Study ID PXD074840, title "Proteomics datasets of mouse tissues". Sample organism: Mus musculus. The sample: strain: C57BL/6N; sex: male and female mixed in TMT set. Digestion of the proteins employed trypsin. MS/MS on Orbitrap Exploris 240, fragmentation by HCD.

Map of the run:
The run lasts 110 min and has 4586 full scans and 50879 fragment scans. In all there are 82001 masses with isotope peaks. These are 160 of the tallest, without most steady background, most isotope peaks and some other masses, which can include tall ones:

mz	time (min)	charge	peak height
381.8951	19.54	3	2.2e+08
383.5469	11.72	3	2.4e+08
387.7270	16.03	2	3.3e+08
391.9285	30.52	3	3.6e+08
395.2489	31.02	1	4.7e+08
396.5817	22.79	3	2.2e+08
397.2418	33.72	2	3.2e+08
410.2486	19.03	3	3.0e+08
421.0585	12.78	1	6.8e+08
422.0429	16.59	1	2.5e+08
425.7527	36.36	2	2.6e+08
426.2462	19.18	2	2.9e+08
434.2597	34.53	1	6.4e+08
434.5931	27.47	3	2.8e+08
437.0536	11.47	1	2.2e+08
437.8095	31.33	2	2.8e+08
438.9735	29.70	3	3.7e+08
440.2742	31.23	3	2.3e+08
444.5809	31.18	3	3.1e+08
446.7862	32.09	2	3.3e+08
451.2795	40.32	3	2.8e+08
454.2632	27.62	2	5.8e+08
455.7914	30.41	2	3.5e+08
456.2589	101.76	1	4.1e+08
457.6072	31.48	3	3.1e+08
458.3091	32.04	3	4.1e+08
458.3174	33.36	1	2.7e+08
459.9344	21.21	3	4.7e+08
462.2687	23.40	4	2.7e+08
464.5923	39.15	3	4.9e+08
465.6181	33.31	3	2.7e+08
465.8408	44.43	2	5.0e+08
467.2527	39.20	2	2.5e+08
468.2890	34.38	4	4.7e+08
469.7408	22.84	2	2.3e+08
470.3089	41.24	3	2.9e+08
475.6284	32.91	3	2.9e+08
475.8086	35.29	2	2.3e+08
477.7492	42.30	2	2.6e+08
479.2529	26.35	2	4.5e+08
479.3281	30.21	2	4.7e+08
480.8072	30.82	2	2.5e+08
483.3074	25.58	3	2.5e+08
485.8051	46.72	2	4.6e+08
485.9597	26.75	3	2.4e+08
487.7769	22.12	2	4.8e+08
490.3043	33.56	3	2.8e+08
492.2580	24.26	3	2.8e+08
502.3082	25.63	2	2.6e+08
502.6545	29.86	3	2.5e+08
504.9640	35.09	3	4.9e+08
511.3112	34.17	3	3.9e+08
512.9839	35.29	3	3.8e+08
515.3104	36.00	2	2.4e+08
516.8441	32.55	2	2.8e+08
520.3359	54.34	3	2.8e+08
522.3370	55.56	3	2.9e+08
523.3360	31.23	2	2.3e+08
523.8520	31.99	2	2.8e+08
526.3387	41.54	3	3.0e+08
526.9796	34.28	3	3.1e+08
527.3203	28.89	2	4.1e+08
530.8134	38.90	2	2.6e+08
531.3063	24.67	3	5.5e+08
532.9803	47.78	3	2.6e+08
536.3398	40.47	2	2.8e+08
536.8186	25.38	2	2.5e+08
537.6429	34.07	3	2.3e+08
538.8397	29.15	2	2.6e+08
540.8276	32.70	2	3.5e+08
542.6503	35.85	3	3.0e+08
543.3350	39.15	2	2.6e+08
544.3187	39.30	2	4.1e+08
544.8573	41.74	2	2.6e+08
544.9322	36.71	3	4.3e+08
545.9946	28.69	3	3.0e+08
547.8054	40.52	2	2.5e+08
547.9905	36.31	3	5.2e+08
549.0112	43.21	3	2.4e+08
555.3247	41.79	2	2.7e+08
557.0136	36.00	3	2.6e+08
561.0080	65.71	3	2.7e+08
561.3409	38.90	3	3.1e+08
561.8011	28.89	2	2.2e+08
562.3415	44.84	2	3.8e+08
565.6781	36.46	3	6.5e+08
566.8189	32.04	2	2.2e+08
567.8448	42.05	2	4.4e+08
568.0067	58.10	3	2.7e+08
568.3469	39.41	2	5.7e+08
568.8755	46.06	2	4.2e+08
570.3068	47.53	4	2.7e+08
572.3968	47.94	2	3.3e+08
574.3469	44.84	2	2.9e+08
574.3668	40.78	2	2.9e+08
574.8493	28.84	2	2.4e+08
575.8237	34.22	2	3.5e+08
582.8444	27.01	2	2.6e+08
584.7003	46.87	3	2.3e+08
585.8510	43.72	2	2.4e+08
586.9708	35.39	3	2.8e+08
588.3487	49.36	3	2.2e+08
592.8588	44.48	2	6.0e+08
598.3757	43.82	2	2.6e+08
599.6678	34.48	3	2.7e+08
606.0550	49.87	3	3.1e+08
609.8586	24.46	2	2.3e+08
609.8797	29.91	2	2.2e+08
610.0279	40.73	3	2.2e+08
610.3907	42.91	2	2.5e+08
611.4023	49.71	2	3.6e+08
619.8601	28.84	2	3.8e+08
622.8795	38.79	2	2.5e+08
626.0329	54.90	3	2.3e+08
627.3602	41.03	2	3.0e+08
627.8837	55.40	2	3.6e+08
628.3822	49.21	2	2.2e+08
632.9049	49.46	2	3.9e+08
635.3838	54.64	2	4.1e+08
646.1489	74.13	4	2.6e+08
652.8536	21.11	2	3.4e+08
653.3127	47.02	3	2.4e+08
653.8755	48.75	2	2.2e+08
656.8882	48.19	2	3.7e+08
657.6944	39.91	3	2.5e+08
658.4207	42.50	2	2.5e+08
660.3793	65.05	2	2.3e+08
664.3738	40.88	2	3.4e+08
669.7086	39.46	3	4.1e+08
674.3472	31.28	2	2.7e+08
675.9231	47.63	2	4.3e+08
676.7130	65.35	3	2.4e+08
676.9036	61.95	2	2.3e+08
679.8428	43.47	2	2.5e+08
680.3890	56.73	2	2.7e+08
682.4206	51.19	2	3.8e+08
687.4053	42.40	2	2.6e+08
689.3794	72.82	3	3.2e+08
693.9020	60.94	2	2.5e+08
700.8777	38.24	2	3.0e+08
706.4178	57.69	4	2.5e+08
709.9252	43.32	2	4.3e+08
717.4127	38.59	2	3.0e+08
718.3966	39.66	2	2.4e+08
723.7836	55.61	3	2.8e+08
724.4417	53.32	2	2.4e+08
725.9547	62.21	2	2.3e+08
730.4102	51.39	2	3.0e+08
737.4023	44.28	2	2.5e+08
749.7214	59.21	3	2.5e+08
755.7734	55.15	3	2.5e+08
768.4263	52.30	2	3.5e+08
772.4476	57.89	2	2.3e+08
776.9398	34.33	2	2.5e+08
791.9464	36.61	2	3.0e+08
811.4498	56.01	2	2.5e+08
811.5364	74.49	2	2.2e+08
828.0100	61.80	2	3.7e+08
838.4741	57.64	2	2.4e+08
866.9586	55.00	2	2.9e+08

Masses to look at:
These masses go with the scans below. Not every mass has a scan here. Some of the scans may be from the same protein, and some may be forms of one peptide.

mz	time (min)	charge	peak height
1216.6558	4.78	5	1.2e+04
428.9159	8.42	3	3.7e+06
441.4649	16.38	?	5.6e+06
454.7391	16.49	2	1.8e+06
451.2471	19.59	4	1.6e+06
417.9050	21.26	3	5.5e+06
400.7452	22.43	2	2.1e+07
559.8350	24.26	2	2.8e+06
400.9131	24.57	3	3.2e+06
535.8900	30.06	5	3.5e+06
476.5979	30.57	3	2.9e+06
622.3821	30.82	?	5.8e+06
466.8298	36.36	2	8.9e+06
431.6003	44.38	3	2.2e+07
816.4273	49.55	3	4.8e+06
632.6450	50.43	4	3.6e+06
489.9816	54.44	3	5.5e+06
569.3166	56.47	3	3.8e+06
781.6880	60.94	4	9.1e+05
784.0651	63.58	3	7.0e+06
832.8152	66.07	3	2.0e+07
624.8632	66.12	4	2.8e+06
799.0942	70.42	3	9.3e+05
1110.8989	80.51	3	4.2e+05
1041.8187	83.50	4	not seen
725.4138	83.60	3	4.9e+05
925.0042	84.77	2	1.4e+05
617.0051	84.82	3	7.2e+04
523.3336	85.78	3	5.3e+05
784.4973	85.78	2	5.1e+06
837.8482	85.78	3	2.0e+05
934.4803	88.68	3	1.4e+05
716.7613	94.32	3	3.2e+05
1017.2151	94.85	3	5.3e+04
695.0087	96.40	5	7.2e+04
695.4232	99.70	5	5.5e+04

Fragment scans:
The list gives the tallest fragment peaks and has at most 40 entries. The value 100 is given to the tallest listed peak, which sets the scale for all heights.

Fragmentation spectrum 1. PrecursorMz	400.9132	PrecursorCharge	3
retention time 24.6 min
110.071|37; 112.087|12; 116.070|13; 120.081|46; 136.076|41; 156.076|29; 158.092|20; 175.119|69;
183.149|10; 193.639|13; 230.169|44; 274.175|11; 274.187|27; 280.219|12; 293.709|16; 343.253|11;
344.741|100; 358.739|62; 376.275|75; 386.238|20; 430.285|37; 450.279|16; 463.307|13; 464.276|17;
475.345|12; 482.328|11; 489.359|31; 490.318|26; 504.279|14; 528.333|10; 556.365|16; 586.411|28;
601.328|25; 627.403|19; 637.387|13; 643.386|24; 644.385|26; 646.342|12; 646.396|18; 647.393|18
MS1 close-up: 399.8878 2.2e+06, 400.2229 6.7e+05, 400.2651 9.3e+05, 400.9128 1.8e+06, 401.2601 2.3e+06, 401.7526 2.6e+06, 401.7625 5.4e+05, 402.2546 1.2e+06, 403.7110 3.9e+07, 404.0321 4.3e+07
Fragment matches: 175.119 y1 | 274.187 y2 | 504.279 y4 | 601.328 y5 | 193.639 b1^2 | 464.276 b6^2 | 158.092 y1-17 | 482.328 b2-17 | 112.087 immonium R-17 | 230.169 tag ion
Possible identities:
#1 (tmt)-RLTPTEVR, firm

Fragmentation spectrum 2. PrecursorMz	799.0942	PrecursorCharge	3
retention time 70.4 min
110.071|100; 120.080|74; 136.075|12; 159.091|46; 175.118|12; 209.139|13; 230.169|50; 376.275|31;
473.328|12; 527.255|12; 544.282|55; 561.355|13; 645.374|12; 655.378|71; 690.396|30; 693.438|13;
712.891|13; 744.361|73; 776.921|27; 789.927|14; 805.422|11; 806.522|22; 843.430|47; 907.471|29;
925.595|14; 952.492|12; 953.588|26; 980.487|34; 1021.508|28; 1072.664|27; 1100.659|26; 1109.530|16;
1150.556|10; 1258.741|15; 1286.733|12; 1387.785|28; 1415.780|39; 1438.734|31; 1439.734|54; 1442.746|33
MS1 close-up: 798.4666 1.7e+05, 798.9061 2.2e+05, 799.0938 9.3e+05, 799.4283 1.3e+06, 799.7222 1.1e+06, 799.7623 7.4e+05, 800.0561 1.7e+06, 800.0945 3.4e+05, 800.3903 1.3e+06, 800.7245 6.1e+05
Fragment matches: 376.275 y1 | 1100.659 y6 | 1286.733 y7 | 1415.780 y8 | 1109.530 b9 | 159.091 immonium W | 230.169 tag ion
Possible identities:
#1 (tmt)-MAAGPEPPEWEPRWRK(tmt), tentative

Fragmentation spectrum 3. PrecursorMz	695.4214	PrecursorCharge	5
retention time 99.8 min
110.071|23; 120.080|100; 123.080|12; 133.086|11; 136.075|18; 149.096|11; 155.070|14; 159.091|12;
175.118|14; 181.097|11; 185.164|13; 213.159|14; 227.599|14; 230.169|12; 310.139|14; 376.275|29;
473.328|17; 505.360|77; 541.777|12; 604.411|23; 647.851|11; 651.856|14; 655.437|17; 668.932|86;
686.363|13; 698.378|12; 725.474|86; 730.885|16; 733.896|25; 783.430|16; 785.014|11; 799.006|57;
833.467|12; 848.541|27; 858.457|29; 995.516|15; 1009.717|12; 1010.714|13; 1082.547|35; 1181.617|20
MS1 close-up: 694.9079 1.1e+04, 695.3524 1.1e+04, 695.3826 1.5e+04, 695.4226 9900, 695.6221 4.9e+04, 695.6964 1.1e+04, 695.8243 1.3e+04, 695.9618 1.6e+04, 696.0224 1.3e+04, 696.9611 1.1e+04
Fragment matches: 175.118 y1 | 858.457 y7 | 995.516 y8 | 1082.547 y9 | 541.777 y9^2 | 1181.617 y10 | 647.851 y11^2 | 698.378 y12^2 | 733.896 y13^2 | 783.430 y14^2 | 1009.717 b5 | 505.360 b5^2 | 604.411 b7^2 | 668.932 b8^2 | 725.474 b9^2 | 799.006 b10^2 | 848.541 b11^2 | 185.164 VI-28 internal | 213.159 VI internal | 110.071 immonium H | 120.080 immonium F | 230.169 tag ion | 1010.714 b5 M+1
Possible identities:
#1 (tmt)-LK(tmt)VPIPTELFVIVVATIVSHFGQLHTR, firm

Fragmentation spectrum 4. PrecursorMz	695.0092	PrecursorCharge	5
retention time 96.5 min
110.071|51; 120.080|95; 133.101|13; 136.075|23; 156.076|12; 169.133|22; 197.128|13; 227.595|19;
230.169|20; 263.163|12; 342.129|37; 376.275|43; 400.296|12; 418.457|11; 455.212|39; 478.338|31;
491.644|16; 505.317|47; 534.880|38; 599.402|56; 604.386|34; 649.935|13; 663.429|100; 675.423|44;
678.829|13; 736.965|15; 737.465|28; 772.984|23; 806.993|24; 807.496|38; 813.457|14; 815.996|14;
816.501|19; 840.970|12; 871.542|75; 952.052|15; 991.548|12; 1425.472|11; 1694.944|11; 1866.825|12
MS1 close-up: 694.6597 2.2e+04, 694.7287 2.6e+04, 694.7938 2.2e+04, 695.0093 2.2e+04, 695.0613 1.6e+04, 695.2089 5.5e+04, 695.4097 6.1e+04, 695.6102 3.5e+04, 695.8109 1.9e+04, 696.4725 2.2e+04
Fragment matches: 376.275 y1 | 505.317 y2 | 604.386 y3 | 675.423 y4 | 871.542 y6 | 478.338 b5^2 | 534.880 b6^2 | 599.402 b7^2 | 663.429 b8^2 | 736.965 b9^2 | 815.996 b11^2 | 806.993 b11-18^2 | 169.133 PV-28 internal | 197.128 PV internal | 342.129 PED internal | 455.212 IPED internal | 120.080 immonium F | 230.169 tag ion | 807.496 b11-18^2 M+1 | 816.501 b11^2 M+1
Possible identities:
#1 (tmt)-K(tmt)AIALLEQFASMTGIPEDIIPVAVEK(tmt), good

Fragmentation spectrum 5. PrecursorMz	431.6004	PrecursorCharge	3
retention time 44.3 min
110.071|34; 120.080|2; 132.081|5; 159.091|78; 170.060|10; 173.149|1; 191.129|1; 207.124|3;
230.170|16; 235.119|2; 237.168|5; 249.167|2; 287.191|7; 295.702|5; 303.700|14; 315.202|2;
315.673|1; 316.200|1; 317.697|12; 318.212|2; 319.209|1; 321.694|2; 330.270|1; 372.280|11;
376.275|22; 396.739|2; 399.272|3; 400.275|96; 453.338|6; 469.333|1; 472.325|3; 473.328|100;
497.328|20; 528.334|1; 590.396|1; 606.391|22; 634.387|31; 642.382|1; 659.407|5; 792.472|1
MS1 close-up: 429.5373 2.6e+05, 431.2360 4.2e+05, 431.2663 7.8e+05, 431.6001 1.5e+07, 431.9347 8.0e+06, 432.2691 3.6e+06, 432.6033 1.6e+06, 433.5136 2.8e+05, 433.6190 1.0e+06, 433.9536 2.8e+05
Fragment matches: 376.275 y1 | 473.328 y2 | 237.168 y2^2 | 659.407 y3 | 287.191 b1 | 400.275 b2 | 497.328 b3 | 634.387 b4 | 317.697 b4^2 | 642.382 y3-17 | 321.694 y3-17^2 | 372.280 a2 | 469.333 a3 | 606.391 a4 | 207.124 PH-28 internal | 235.119 PH internal | 110.071 immonium H | 159.091 immonium W | 230.170 tag ion
Possible identities:
#1 (tmt)-GLPHWPK(tmt), firm

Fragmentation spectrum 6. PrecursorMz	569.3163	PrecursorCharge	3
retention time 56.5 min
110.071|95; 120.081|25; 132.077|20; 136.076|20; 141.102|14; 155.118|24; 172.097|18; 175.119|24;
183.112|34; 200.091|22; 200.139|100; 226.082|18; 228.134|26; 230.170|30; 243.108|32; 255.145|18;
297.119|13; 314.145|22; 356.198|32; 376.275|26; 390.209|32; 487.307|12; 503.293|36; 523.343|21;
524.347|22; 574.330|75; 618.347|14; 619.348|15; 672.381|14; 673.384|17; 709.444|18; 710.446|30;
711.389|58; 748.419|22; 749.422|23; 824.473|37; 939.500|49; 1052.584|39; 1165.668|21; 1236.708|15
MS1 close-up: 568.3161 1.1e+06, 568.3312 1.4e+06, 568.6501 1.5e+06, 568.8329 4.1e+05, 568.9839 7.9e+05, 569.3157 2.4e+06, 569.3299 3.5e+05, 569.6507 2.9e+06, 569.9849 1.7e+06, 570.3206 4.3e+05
Fragment matches: no assignments
Possible identities: none found

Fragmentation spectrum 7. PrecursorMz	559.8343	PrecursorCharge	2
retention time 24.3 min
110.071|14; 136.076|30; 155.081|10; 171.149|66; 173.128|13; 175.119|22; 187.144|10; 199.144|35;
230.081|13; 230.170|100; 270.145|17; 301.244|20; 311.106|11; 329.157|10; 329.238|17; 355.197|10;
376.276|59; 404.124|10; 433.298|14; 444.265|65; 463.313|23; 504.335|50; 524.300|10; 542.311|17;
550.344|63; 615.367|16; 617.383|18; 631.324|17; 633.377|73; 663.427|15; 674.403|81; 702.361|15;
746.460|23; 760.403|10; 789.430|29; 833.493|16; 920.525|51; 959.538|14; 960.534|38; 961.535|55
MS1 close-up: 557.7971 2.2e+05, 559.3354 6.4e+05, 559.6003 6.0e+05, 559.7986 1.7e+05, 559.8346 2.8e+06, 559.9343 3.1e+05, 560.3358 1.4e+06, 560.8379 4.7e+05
Fragment matches: no assignments
Possible identities: none found

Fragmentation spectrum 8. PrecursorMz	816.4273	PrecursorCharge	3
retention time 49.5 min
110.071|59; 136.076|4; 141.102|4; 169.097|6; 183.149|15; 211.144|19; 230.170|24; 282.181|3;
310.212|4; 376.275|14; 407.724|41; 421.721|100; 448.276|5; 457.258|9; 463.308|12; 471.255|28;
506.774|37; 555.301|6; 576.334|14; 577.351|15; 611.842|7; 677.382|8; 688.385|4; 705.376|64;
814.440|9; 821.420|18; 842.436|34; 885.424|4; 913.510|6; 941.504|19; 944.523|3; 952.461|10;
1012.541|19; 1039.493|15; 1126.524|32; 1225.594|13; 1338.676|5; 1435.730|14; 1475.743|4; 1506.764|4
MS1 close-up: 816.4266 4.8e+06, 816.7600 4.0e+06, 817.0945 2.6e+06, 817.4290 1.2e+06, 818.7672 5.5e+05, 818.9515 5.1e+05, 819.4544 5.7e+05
Fragment matches: 376.275 y1 | 463.308 y2 | 577.351 y3 | 821.420 y5 | 952.461 y6 | 1039.493 y7 | 1126.524 y8 | 1225.594 y9 | 1338.676 y10 | 1435.730 y11 | 1506.764 y12 | 448.276 b2 | 576.334 b3 | 705.376 b4 | 842.436 b5 | 421.721 b5^2 | 941.504 b6 | 471.255 b6^2 | 1012.541 b7 | 506.774 b7^2 | 555.301 b8^2 | 611.842 b9^2 | 688.385 y4-18 | 677.382 a4 | 814.440 a5 | 913.510 a6 | 141.102 AP-28 internal | 169.097 AP internal | 183.149 PL-28 internal | 211.144 PL internal | 282.181 APL internal | 310.212 PLV internal | 110.071 immonium H | 230.170 tag ion
Possible identities:
#1 (tmt)-FAQEHVAPLVSSMDENSK(tmt), firm

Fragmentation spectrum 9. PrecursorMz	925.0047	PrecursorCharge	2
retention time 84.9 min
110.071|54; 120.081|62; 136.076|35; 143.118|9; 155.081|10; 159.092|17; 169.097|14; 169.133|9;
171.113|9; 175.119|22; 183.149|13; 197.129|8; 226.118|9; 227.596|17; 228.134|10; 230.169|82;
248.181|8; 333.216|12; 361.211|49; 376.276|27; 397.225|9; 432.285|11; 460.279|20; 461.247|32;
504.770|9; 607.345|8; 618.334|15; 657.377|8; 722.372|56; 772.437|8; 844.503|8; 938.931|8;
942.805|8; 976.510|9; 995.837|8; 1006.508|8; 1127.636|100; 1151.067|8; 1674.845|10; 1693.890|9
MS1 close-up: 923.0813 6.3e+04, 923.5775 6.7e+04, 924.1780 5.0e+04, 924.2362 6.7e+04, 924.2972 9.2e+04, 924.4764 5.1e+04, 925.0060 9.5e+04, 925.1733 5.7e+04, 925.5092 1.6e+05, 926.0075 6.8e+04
Fragment matches: 175.119 y1 | 618.334 y6 | 844.503 y8 | 1127.636 y10 | 361.211 b1 | 460.279 b2 | 607.345 b3 | 722.372 b4 | 333.216 a1 | 432.285 a2 | 143.118 IG-28 internal | 155.081 GP internal | 169.097 PA internal | 171.113 IG internal | 226.118 GPA internal | 397.225 PWL internal | 120.081 immonium F | 159.092 immonium W | 230.169 tag ion
Possible identities:
#1 (tmt)-MVFDPWLIGPAFAR, firm

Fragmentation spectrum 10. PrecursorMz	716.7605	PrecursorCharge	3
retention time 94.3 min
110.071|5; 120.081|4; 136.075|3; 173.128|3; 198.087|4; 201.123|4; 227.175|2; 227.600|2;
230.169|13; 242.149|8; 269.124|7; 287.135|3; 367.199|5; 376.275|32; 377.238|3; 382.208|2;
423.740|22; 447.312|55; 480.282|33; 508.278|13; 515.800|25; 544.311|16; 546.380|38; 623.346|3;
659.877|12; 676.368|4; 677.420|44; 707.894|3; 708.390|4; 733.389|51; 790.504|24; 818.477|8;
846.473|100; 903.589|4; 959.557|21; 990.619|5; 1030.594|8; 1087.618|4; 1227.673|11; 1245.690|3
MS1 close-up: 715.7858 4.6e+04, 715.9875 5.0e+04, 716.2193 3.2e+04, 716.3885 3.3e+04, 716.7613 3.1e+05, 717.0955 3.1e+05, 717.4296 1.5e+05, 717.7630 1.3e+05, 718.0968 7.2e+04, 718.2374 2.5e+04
Fragment matches: 376.275 y1 | 447.312 y2 | 546.380 y3 | 677.420 y4 | 790.504 y5 | 903.589 y6 | 990.619 y7 | 377.238 b1 | 508.278 b2 | 676.368 b4 | 733.389 b5 | 846.473 b6 | 959.557 b7 | 1030.594 b8 | 1087.618 b9 | 1245.690 b11 | 1227.673 b11-18 | 480.282 a2 | 818.477 a6 | 173.128 SL-28 internal | 201.123 SL internal | 227.175 LI internal | 242.149 AGL internal | 287.135 AGAS internal | 120.081 immonium F | 230.169 tag ion
Possible identities:
#1 (tmt)-FMPAGLIAGASLLMVAK(tmt), firm

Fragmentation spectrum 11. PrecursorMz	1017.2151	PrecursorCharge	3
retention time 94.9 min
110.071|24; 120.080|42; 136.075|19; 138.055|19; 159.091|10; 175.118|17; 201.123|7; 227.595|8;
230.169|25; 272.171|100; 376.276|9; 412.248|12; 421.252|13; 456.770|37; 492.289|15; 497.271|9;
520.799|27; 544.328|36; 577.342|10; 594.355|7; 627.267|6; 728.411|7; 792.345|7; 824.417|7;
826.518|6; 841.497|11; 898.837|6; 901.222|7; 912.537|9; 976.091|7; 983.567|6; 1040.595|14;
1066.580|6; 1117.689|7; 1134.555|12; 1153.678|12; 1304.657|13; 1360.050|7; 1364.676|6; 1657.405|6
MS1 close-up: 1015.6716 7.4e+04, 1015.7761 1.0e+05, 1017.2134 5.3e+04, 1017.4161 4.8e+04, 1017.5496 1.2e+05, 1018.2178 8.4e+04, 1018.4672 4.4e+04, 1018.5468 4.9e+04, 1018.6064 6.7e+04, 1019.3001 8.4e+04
Fragment matches: 175.118 y1 | 272.171 y2 | 1134.555 y10 | 1304.657 y12 | 544.328 b4 | 728.411 b6 | 841.497 b7 | 912.537 b8 | 983.567 b9 | 1040.595 b10 | 1153.678 b11 | 201.123 SL internal | 497.271 PSLAAG internal | 120.080 immonium F | 136.075 immonium Y | 230.169 tag ion
Possible identities:
#1 (tmt)-AGSVPSLAAGLFFGGLAGLGAYQLSQDPR, good

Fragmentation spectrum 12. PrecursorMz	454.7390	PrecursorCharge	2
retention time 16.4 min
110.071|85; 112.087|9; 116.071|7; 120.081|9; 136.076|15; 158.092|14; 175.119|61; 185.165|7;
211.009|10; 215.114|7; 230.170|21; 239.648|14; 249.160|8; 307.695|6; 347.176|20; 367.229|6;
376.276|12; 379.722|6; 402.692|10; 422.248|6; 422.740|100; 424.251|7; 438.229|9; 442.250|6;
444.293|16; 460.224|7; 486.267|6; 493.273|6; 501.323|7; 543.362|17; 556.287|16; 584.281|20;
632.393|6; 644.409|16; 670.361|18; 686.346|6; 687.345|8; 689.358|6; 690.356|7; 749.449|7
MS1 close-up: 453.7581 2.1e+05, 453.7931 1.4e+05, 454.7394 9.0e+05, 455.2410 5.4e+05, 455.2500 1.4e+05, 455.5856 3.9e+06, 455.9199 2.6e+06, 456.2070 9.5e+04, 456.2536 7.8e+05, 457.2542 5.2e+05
Fragment matches: no assignments
Possible identities: unassigned

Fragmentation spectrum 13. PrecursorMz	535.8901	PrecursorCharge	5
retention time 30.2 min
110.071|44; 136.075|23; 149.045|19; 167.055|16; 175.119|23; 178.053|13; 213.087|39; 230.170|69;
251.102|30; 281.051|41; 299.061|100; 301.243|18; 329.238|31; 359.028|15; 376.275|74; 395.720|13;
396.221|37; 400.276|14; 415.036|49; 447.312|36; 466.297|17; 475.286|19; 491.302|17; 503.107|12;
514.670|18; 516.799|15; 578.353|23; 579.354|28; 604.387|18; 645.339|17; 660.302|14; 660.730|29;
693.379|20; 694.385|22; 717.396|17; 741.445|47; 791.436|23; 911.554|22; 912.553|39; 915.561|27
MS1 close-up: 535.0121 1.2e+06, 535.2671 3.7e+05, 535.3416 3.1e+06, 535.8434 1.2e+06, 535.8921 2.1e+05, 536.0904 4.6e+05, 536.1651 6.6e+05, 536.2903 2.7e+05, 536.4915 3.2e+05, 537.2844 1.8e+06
Fragment matches: 376.275 y1 | 516.799 b5^2 | 693.379 b8^2 | 110.071 immonium H | 230.170 tag ion
Possible identities:
#1 (tmt)-K(tmt)C(cam)PSTHSEELRDC(cam)IQK(tmt), tentative

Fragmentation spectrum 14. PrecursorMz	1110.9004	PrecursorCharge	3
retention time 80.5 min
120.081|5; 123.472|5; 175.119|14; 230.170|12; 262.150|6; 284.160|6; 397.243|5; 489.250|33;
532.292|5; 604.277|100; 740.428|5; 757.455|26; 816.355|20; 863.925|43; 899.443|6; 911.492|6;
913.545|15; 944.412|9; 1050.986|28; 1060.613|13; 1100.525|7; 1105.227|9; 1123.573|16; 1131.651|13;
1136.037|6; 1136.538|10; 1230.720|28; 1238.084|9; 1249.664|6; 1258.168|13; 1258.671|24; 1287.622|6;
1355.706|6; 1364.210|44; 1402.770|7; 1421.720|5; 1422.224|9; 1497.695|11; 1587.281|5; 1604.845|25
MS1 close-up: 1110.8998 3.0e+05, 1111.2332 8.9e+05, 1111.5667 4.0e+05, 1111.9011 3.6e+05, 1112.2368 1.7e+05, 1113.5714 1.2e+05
Fragment matches: 175.119 y1 | 262.150 y2 | 757.455 y7 | 913.545 y9 | 1060.613 y10 | 1131.651 y11 | 1230.720 y12 | 1402.770 y14 | 1604.845 y16 | 1258.168 y24^2 | 1364.210 y26^2 | 1421.720 y27^2 | 489.250 b3 | 604.277 b4 | 816.355 b6 | 944.412 b7 | 863.925 b14^2 | 899.443 b15^2 | 1050.986 b18^2 | 1100.525 b19^2 | 1136.037 b20^2 | 1238.084 b22^2 | 1287.622 b23^2 | 740.428 y7-17 | 1249.664 y24-17^2 | 1355.706 y26-17^2 | 1105.227 parent-17^3 | 284.160 VPS internal | 397.243 PSVI internal | 120.081 immonium F | 230.170 tag ion | 1136.538 b20^2 M+1 | 1258.671 y24^2 M+1 | 1422.224 y27^2 M+1
Possible identities:
#1 (tmt)-GSDDPDQIREGVLDAMGDVAFGVPSVIVSR, firm

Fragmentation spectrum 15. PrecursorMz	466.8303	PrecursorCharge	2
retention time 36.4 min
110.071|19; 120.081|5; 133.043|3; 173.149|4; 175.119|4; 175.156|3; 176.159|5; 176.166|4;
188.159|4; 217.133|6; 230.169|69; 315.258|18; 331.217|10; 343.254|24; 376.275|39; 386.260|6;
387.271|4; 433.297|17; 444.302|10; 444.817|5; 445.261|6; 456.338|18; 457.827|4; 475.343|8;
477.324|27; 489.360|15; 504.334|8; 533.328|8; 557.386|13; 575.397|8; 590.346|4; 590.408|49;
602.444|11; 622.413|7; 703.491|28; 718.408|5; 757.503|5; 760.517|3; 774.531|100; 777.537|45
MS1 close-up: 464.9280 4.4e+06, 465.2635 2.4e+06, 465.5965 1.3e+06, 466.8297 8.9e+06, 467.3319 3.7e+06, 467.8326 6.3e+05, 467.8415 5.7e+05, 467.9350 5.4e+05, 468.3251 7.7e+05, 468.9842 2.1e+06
Fragment matches: no assignments
Possible identities: unknown

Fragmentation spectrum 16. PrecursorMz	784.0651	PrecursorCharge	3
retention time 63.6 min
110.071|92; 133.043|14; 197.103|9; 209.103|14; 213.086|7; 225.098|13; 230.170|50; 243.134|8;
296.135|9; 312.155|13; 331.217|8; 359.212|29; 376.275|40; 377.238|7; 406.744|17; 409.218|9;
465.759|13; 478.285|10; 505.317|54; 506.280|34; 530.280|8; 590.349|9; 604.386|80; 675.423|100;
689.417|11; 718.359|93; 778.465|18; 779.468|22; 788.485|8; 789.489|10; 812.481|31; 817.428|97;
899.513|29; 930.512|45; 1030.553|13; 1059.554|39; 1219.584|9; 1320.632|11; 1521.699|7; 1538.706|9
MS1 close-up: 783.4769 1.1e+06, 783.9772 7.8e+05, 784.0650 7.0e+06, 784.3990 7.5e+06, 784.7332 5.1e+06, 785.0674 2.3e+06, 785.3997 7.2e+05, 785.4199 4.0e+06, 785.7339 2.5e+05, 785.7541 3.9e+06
Fragment matches: 376.275 y1 | 505.317 y2 | 604.386 y3 | 675.423 y4 | 812.481 y5 | 406.744 y5^2 | 899.513 y6 | 1030.553 y7 | 359.212 b1 | 506.280 b2 | 718.359 b4 | 817.428 b5 | 930.512 b6 | 1059.554 b7 | 1219.584 b8 | 1320.632 b9 | 1538.706 b11 | 331.217 a1 | 478.285 a2 | 197.103 SH-28 internal | 209.103 HA internal | 213.086 PD internal | 225.098 SH internal | 243.134 LE internal | 296.135 SHA internal | 312.155 PDV internal | 110.071 immonium H | 133.043 immonium C(cam) | 230.170 tag ion
Possible identities:
#1 (tmt)-EFPDVLEC(cam)TMSHAVEK(tmt), firm
Likely co-fragmented peptide: (tmt)-FVNVVPTFGK(tmt), 2+, precursor 783.48. Ions: 590.349 b3 | 689.417 b4 | 778.465 y5 | 788.485 b5

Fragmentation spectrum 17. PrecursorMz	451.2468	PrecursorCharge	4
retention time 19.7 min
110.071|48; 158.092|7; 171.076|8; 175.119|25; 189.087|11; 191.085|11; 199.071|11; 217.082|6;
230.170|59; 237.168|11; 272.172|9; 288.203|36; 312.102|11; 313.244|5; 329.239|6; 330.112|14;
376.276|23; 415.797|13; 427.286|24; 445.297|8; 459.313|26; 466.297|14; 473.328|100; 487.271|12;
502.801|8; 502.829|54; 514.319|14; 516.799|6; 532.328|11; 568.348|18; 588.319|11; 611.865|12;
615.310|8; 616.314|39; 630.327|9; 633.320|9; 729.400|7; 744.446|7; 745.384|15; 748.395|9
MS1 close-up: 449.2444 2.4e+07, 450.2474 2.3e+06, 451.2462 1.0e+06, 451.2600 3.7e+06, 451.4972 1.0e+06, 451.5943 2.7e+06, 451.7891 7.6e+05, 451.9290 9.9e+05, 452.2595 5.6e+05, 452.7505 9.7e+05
Fragment matches: 175.119 y1 | 288.203 y2 | 633.320 y5 | 516.799 b5^2 | 158.092 y1-17 | 615.310 y5-18 | 110.071 immonium H | 230.170 tag ion
Possible identities:
#1 (tmt)-K(tmt)C(cam)PSTHSEELR, good

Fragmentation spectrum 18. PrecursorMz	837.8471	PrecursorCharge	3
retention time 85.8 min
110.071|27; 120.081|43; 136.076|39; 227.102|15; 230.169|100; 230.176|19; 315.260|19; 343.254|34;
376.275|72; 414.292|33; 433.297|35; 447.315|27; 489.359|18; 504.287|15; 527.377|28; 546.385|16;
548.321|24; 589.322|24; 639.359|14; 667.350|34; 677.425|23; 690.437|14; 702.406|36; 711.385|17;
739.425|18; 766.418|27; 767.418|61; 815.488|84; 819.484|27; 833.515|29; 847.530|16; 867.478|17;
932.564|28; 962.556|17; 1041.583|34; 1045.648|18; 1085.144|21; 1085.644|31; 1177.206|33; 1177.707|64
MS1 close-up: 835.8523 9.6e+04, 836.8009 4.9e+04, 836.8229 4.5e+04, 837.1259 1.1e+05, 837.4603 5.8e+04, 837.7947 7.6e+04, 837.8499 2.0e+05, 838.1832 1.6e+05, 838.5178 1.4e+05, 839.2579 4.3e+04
Fragment matches: 376.275 y1 | 447.315 y2 | 546.385 y3 | 677.425 y4 | 833.515 y6 | 962.556 y7 | 1085.144 y15^2 | 343.254 b1 | 414.292 b2 | 527.377 b3 | 690.437 b4 | 819.484 b5 | 932.564 b6 | 1045.648 b7 | 315.260 a1 | 120.081 immonium F | 136.076 immonium Y | 230.169 tag ion | 1085.644 y15^2 M+1
Possible identities:
#1 (tmt)-IAIYELLFK(tmt)EGVMVAK(tmt), firm

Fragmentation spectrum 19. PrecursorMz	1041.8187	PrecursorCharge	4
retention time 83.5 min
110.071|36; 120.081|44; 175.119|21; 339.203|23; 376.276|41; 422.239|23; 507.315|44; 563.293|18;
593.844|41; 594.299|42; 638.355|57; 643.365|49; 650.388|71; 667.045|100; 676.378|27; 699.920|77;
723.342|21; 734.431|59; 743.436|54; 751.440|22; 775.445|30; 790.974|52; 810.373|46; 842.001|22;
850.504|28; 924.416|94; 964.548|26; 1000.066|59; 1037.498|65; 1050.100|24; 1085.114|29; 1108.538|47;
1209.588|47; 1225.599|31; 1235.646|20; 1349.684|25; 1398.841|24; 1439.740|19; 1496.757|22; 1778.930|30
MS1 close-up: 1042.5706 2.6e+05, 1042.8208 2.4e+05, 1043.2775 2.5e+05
Fragment matches: 376.276 y1 | 507.315 y2 | 638.355 y3 | 751.440 y4 | 1225.599 y8 | 1439.740 y10 | 593.844 b7^2 | 650.388 b8^2 | 1398.841 b9 | 699.920 b9^2 | 743.436 b10^2 | 850.504 b12^2 | 964.548 b14^2 | 1000.066 b15^2 | 1085.114 b17^2 | 734.431 b10-18^2 | 790.974 b11-18^2 | 339.203 PLQ internal | 120.081 immonium F
Possible identities:
#1 (tmt)-K(tmt)SSQPEALVSLTNNAVAFAPLQTLTDEEIMMK(tmt), good

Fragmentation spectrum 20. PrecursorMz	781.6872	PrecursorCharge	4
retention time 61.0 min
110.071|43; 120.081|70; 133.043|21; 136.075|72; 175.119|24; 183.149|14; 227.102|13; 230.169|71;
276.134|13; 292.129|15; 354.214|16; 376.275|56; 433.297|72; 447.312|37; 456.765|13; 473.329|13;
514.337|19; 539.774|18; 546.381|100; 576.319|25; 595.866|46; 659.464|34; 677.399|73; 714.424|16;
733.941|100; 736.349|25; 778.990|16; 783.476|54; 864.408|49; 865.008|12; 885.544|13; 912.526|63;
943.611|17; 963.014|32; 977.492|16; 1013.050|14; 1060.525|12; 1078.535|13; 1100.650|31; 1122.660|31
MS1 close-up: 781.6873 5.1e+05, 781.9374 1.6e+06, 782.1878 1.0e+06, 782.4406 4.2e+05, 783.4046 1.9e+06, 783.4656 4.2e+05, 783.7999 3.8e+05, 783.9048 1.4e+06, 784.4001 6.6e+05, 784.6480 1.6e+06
Fragment matches: 376.275 y1 | 433.297 y2 | 546.381 y3 | 659.464 y4 | 1100.650 y8 | 778.990 y10^2 | 885.544 y12^2 | 576.319 b4 | 736.349 b5 | 864.408 b6 | 977.492 b7 | 1078.535 b8 | 963.014 b13^2 | 1060.525 b8-18 | 227.102 PE internal | 120.081 immonium F | 133.043 immonium C(cam) | 230.169 tag ion
Possible identities:
#1 (tmt)-ASSTC(cam)QLTFENVK(tmt)VPETNILGK(tmt), firm

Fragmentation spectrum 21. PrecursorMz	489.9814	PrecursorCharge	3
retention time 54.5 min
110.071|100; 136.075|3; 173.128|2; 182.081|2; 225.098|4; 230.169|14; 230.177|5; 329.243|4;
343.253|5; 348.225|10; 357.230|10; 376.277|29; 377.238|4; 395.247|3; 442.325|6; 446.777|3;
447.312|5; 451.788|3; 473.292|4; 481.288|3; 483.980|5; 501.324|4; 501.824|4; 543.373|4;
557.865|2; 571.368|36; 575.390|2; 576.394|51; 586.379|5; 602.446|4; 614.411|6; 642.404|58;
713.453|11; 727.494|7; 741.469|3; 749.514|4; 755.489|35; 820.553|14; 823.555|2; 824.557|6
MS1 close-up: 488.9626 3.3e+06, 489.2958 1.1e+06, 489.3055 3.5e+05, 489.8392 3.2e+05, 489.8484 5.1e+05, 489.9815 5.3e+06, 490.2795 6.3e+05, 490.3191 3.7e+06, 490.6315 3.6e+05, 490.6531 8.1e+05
Fragment matches: 376.277 y1 | 576.394 y3 | 713.453 y4 | 357.230 y4^2 | 329.243 b1 | 442.325 b2 | 571.368 b3 | 642.404 b4 | 755.489 b5 | 446.777 b6^2 | 348.225 y4-18^2 | 481.288 b7-18^2 | 543.373 a3 | 614.411 a4 | 727.494 a5 | 483.980 parent-18^3 | 225.098 HS internal | 110.071 immonium H | 230.169 tag ion
Possible identities:
#1 (tmt)-VLEALHSIK(tmt), firm

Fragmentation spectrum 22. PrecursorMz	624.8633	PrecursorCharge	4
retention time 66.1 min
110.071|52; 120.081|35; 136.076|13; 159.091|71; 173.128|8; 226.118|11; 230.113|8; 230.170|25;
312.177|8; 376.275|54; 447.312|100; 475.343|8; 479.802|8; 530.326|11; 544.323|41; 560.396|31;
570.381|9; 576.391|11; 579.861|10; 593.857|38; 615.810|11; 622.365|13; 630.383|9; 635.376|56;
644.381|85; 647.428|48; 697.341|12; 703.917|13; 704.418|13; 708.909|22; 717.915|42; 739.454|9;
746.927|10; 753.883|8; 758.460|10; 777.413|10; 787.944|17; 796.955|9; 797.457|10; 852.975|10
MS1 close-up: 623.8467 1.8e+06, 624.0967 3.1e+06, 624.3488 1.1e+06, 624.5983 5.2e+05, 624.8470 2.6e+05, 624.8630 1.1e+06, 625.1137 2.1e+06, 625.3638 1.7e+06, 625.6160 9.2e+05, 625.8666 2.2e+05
Fragment matches: 376.275 y1 | 447.312 y2 | 560.396 y3 | 647.428 y4 | 479.802 b4^2 | 544.323 b5^2 | 593.857 b6^2 | 644.381 b7^2 | 717.915 b8^2 | 758.460 y5-17 | 635.376 b7-18^2 | 708.909 b8-18^2 | 230.113 TQ internal | 120.081 immonium F | 159.091 immonium W | 230.170 tag ion
Possible identities:
#1 (tmt)-LK(tmt)EEEVTFWTQSLAK(tmt), firm

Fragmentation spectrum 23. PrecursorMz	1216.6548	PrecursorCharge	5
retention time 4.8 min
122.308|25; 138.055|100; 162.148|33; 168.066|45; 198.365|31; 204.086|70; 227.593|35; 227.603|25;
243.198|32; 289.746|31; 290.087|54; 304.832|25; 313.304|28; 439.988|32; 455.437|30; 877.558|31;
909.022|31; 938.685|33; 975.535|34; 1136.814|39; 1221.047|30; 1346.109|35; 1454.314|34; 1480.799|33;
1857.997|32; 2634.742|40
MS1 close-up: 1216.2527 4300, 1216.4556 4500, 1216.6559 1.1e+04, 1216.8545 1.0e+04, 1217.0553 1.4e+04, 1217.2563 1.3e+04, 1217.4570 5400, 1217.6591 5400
Fragment matches: no assignments
Possible identities: unknown

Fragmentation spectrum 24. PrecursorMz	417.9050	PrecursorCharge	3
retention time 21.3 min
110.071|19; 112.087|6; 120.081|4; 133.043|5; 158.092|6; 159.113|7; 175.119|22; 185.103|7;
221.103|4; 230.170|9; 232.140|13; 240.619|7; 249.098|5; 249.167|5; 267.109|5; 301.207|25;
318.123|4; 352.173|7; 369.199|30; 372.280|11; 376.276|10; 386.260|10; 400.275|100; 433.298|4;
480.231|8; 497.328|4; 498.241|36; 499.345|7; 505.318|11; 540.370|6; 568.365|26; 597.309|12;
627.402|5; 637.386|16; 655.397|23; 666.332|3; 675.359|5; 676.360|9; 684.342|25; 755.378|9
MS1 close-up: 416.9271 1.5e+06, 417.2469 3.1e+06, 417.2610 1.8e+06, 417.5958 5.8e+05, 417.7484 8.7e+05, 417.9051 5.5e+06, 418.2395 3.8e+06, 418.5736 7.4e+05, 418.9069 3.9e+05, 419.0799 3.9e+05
Fragment matches: 175.119 y1 | 232.140 y2 | 369.199 y3 | 185.103 y3^2 | 498.241 y4 | 597.309 y5 | 684.342 y6 | 755.378 y7 | 301.207 b1 | 400.275 b2 | 497.328 b3 | 568.365 b4 | 655.397 b5 | 158.092 y1-17 | 352.173 y3-17 | 480.231 y4-18 | 240.619 y4-18^2 | 666.332 y6-18 | 637.386 b5-18 | 372.280 a2 | 540.370 a4 | 627.402 a5 | 249.098 EH-18 internal | 267.109 EH internal | 110.071 immonium H | 112.087 immonium R-17 | 230.170 tag ion
Possible identities:
#1 (tmt)-AVPASVEHGR, firm

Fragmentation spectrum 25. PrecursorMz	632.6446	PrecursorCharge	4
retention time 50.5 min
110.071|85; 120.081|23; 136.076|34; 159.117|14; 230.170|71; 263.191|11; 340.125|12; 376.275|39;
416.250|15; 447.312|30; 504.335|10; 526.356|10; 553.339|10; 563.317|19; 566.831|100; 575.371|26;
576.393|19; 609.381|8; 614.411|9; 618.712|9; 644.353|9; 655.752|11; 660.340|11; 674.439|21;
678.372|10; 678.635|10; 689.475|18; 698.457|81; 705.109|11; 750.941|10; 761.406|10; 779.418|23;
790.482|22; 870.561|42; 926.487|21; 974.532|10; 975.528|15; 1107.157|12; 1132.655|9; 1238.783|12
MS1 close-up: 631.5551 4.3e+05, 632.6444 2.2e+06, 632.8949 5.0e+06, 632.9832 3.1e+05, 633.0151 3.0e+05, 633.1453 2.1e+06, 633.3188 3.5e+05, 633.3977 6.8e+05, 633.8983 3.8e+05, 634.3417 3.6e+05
Fragment matches: 376.275 y1 | 504.335 y2 | 575.371 y3 | 674.439 y4 | 870.561 y6 | 614.411 y7^2 | 698.457 y9^2 | 655.752 y12^3 | 416.250 b1 | 563.317 b2 | 1132.655 b5 | 566.831 b5^2 | 553.339 b8^3 | 618.712 b10^3 | 526.356 PAK(tmt) internal | 120.081 immonium F | 230.170 tag ion
Possible identities:
#1 (tmt)-WFPK(tmt)DPAK(tmt)PVVAQK(tmt), firm

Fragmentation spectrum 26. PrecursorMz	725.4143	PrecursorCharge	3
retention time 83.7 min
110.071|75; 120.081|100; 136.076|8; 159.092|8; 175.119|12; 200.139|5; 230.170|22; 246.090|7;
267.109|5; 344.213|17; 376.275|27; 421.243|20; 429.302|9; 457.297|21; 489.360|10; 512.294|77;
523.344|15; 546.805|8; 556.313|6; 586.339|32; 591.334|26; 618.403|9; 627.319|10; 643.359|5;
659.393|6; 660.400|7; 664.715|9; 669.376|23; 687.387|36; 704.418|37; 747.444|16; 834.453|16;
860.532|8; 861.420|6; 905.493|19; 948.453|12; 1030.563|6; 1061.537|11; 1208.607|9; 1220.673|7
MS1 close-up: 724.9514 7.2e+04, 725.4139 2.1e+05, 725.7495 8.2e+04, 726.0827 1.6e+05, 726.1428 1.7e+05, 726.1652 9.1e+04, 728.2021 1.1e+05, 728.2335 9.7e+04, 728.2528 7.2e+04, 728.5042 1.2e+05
Fragment matches: 376.275 y1 | 489.360 y2 | 618.403 y3 | 747.444 y4 | 860.532 y5 | 1220.673 y8 | 591.334 b3 | 704.418 b4 | 421.243 b5^2 | 512.294 b7-18^2 | 110.071 immonium H | 120.081 immonium F | 159.092 immonium W | 230.170 tag ion
Possible identities:
#1 (tmt)-VFDLHLSSWLEELK(tmt), firm

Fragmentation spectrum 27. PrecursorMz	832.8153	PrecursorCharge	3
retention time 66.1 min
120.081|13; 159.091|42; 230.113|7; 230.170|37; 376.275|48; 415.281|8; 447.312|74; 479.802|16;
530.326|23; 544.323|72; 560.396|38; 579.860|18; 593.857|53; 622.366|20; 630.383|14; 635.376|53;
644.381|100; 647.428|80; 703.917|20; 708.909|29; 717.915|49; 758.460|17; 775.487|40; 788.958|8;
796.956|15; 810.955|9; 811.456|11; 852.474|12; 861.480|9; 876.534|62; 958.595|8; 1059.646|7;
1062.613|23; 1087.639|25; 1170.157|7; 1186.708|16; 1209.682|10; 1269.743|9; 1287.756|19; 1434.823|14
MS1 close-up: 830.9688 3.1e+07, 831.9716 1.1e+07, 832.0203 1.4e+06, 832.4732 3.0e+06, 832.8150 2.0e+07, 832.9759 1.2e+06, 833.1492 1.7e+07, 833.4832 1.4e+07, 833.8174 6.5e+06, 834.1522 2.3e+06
The same neutral mass as scan 22, at another charge and at about the same time. The peaks in common include that scan's b5^2, b6^2, b7^2, b8^2, y1, y2, y3 and y4.
Fragment matches: 376.275 y1 | 447.312 y2 | 560.396 y3 | 647.428 y4 | 775.487 y5 | 876.534 y6 | 1062.613 y7 | 1209.682 y8 | 415.281 b3^2 | 958.595 b4 | 479.802 b4^2 | 1087.639 b5 | 544.323 b5^2 | 1186.708 b6 | 593.857 b6^2 | 1287.756 b7 | 644.381 b7^2 | 1434.823 b8 | 717.915 b8^2 | 810.955 b9^2 | 861.480 b10^2 | 758.460 y5-17 | 1269.743 b7-18 | 635.376 b7-18^2 | 708.909 b8-18^2 | 852.474 b10-18^2 | 1059.646 a5 | 230.113 TQ internal | 120.081 immonium F | 159.091 immonium W | 230.170 tag ion | 811.456 b9^2 M+1
Possible identities:
#1 (tmt)-LK(tmt)EEEVTFWTQSLAK(tmt), firm

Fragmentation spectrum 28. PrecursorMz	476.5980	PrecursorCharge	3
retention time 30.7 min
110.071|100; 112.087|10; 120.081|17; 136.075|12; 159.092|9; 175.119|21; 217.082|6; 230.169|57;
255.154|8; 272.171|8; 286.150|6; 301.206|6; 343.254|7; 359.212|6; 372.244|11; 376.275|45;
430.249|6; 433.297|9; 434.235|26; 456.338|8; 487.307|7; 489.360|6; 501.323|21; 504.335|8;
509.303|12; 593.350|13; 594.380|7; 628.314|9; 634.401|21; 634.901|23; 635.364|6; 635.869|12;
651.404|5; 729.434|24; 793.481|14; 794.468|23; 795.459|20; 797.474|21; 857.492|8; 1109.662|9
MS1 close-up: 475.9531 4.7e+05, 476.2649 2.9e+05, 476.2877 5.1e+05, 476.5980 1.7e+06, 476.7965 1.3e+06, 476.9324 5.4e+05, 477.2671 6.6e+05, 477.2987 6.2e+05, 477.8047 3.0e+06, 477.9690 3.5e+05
Fragment matches: 175.119 y1 | 434.235 y4 | 286.150 y5^2 | 628.314 y6 | 343.254 b1 | 501.323 b3 | 729.434 b5 | 857.492 b7 | 110.071 immonium H | 112.087 immonium R-17 | 230.169 tag ion
Possible identities:
#1 (tmt)-LTGLDAGHSATR, firm

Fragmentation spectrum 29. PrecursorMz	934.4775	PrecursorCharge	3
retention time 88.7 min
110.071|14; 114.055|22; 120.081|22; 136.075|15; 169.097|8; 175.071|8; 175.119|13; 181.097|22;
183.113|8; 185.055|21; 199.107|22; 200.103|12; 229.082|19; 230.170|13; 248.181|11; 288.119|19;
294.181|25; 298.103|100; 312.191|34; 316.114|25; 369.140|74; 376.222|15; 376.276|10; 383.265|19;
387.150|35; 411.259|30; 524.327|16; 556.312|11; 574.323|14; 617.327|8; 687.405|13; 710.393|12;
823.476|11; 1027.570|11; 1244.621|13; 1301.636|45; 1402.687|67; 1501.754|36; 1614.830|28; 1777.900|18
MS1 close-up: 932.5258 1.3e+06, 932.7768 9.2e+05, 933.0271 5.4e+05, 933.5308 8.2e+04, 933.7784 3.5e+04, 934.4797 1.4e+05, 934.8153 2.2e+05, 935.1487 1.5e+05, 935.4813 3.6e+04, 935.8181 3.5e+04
Fragment matches: 175.119 y1 | 524.327 y4 | 710.393 y6 | 823.476 y7 | 1027.570 y9 | 1244.621 y11 | 1301.636 y12 | 1402.687 y13 | 1501.754 y14 | 1777.900 y16 | 114.055 b1 | 229.082 b2 | 316.114 b3 | 387.150 b4 | 1614.830 b16 | 298.103 b3-18 | 369.140 b4-18 | 288.119 a3 | 181.097 PT-18 internal | 199.107 PT internal | 200.103 AQ internal | 294.181 PTL-18 internal | 312.191 PTL internal | 376.222 LVY internal | 411.259 VPTL internal | 574.323 PTLVY internal | 687.405 PTLVYL internal | 110.071 immonium H | 120.081 immonium F | 136.075 immonium Y
Possible identities:
#1 (ac)-ADSAQVPTLVYLVTGGC(cam)GFLGEHIVR, firm

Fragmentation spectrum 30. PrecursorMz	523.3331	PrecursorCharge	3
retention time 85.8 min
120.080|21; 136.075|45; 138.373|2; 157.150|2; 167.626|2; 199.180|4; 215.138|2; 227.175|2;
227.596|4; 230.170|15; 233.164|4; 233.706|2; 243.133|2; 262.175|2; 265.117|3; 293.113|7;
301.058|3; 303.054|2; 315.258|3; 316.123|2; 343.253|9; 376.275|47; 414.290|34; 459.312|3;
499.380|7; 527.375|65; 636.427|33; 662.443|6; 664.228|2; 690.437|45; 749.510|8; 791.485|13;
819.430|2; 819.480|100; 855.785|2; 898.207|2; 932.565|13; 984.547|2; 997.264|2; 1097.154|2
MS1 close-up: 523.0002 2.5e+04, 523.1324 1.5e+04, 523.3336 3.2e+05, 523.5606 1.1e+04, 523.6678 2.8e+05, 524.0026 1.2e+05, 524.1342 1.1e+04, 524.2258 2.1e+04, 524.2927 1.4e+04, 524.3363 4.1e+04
Compared with scan 18, this peptide measures about 943.54 Da lighter. The peaks in common include that scan's b1, b2, b3, b4, b5, b6 and y1.
Fragment matches: 376.275 y1 | 262.175 y2^2 | 636.427 y3 | 749.510 y4 | 343.253 b1 | 414.290 b2 | 527.375 b3 | 690.437 b4 | 819.480 b5 | 932.565 b6 | 315.258 a1 | 499.380 a3 | 662.443 a4 | 791.485 a5 | 199.180 LL-28 internal | 215.138 EL-28 internal | 227.175 LL internal | 243.133 EL internal | 265.117 YE-28 internal | 293.113 YE internal | 120.080 immonium F | 136.075 immonium Y | 230.170 tag ion
Possible identities:
#1 (tmt)-IAIYELLFK(tmt), firm

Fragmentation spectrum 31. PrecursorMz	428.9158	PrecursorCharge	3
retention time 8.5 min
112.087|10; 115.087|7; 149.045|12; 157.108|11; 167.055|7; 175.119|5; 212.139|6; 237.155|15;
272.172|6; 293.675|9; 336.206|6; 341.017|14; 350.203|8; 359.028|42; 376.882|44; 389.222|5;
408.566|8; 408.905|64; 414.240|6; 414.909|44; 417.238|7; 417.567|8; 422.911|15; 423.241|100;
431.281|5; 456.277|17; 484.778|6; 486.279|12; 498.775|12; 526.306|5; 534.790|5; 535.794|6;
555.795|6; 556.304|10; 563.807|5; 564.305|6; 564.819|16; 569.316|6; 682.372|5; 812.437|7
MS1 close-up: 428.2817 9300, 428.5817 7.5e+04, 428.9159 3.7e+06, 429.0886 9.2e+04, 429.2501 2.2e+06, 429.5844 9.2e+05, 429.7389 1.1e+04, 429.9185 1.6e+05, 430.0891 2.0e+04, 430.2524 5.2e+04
Fragment matches: 175.119 y1 | 272.172 y2 | 293.675 y5^2 | 812.437 y7 | 484.778 y8^2 | 237.155 b2^2 | 350.203 b4^2 | 157.108 y1-18 | 569.316 y5-17 | 456.277 b2-17 | 682.372 b4-17 | 498.775 b7-17^2 | 422.911 parent-18^3 | 423.241 parent-17^3 | 112.087 immonium R-17
Possible identities:
#1 (tmt)-SRPETGRPR, firm

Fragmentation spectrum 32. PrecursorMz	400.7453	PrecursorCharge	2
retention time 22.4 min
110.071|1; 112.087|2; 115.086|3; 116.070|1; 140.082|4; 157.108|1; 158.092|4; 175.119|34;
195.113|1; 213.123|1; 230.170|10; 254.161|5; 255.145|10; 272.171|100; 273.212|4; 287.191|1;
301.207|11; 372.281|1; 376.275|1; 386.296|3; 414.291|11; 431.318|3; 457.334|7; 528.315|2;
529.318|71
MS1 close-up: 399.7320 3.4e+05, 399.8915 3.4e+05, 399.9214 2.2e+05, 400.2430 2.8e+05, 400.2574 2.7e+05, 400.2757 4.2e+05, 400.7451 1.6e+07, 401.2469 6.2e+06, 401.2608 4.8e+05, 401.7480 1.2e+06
Fragment matches: no assignments
Possible identities: unknown

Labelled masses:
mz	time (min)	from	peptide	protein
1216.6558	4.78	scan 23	unlabelled	-
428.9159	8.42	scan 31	(tmt)-SRPETGRPR	Rps10
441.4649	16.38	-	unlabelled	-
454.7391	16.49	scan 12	unlabelled	-
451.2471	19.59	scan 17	(tmt)-K(tmt)C(cam)PSTHSEELR	Gclm
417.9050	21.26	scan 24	(tmt)-AVPASVEHGR	Hsd3b7
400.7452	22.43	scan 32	unlabelled	-
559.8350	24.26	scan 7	unlabelled	-
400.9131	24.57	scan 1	(tmt)-RLTPTEVR	Psma2
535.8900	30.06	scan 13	(tmt)-K(tmt)C(cam)PSTHSEELRDC(cam)IQK(tmt) (uncertain)	Gclm, if the peptide is right
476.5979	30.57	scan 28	(tmt)-LTGLDAGHSATR	Slc26a1
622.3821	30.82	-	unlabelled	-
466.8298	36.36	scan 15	unlabelled	-
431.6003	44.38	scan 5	(tmt)-GLPHWPK(tmt)	Ces1f
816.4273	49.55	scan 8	(tmt)-FAQEHVAPLVSSMDENSK(tmt)	Acadsb
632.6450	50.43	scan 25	(tmt)-WFPK(tmt)DPAK(tmt)PVVAQK(tmt)	Cisd3
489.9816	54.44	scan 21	(tmt)-VLEALHSIK(tmt)	Ca2
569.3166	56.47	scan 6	unlabelled	-
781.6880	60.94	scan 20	(tmt)-ASSTC(cam)QLTFENVK(tmt)VPETNILGK(tmt)	Acadsb
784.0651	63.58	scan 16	(tmt)-EFPDVLEC(cam)TMSHAVEK(tmt)	Gclm
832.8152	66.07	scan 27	(tmt)-LK(tmt)EEEVTFWTQSLAK(tmt)	Ces1f
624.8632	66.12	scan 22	(tmt)-LK(tmt)EEEVTFWTQSLAK(tmt)	Ces1f
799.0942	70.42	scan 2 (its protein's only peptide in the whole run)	(tmt)-MAAGPEPPEWEPRWRK(tmt) (only a guess)	Rnf187, if the peptide is right (rests on one peptide)
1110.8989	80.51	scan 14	(tmt)-GSDDPDQIREGVLDAMGDVAFGVPSVIVSR	Ces1f
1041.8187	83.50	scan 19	(tmt)-K(tmt)SSQPEALVSLTNNAVAFAPLQTLTDEEIMMK(tmt)	Acadsb
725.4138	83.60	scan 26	(tmt)-VFDLHLSSWLEELK(tmt)	Hsd3b7
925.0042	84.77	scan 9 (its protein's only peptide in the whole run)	(tmt)-MVFDPWLIGPAFAR	Cmah (rests on one peptide)
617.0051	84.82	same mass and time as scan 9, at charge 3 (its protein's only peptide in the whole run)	(tmt)-MVFDPWLIGPAFAR	Cmah (rests on one peptide)
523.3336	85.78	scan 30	(tmt)-IAIYELLFK(tmt)	Rps10
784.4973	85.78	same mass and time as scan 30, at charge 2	(tmt)-IAIYELLFK(tmt)	Rps10
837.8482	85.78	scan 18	(tmt)-IAIYELLFK(tmt)EGVMVAK(tmt)	Rps10
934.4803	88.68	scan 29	(ac)-ADSAQVPTLVYLVTGGC(cam)GFLGEHIVR	Hsd3b7
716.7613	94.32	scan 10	(tmt)-FMPAGLIAGASLLMVAK(tmt)	Tmem14c
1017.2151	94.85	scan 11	(tmt)-AGSVPSLAAGLFFGGLAGLGAYQLSQDPR	Tmem14c
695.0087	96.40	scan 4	(tmt)-K(tmt)AIALLEQFASMTGIPEDIIPVAVEK(tmt)	Ces1f
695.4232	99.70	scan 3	(tmt)-LK(tmt)VPIPTELFVIVVATIVSHFGQLHTR	Slc26a1

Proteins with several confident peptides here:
- Scans 3 and 28: 2 peptides of Sulfate anion transporter 1 (Slc26a1, P58735). These scans cover residues 293-319 and 566-577 of its 704 residues.
- Scans 4, 5, 14, 22 and 27: 4 peptides of Carboxylesterase 1F (Ces1f, Q91WU0). These scans cover residues 375-400, 404-433, 511-517 and 537-551 of its 561 residues.
- Scans 8, 19 and 20: 3 peptides of Short/branched chain specific acyl-CoA dehydrogenase, mitochondrial (Acadsb, Q9DBL1). These scans cover residues 34-65, 71-88 and 257-278 of its 432 residues.
- Scans 10 and 11: 2 peptides of Transmembrane protein 14C (Tmem14c, Q9CQN6). These scans cover residues 33-61 and 87-103 of its 114 residues.
- Scans 16 and 17: 2 peptides of Glutamate--cysteine ligase regulatory subunit (Gclm, O09172). These scans cover residues 34-44 and 65-80 of its 274 residues. Scan 13 may belong here too.
- Scans 18, 30 and 31: 3 peptides of Small ribosomal subunit protein eS10 (Rps10, P63325). These scans cover residues 9-24 and 97-105 of its 165 residues.
- Scans 24, 26 and 29: 3 peptides of 3 beta-hydroxysteroid dehydrogenase type 7 (Hsd3b7, Q9EQC1). These scans cover residues 2-27, 41-54 and 219-228 of its 369 residues.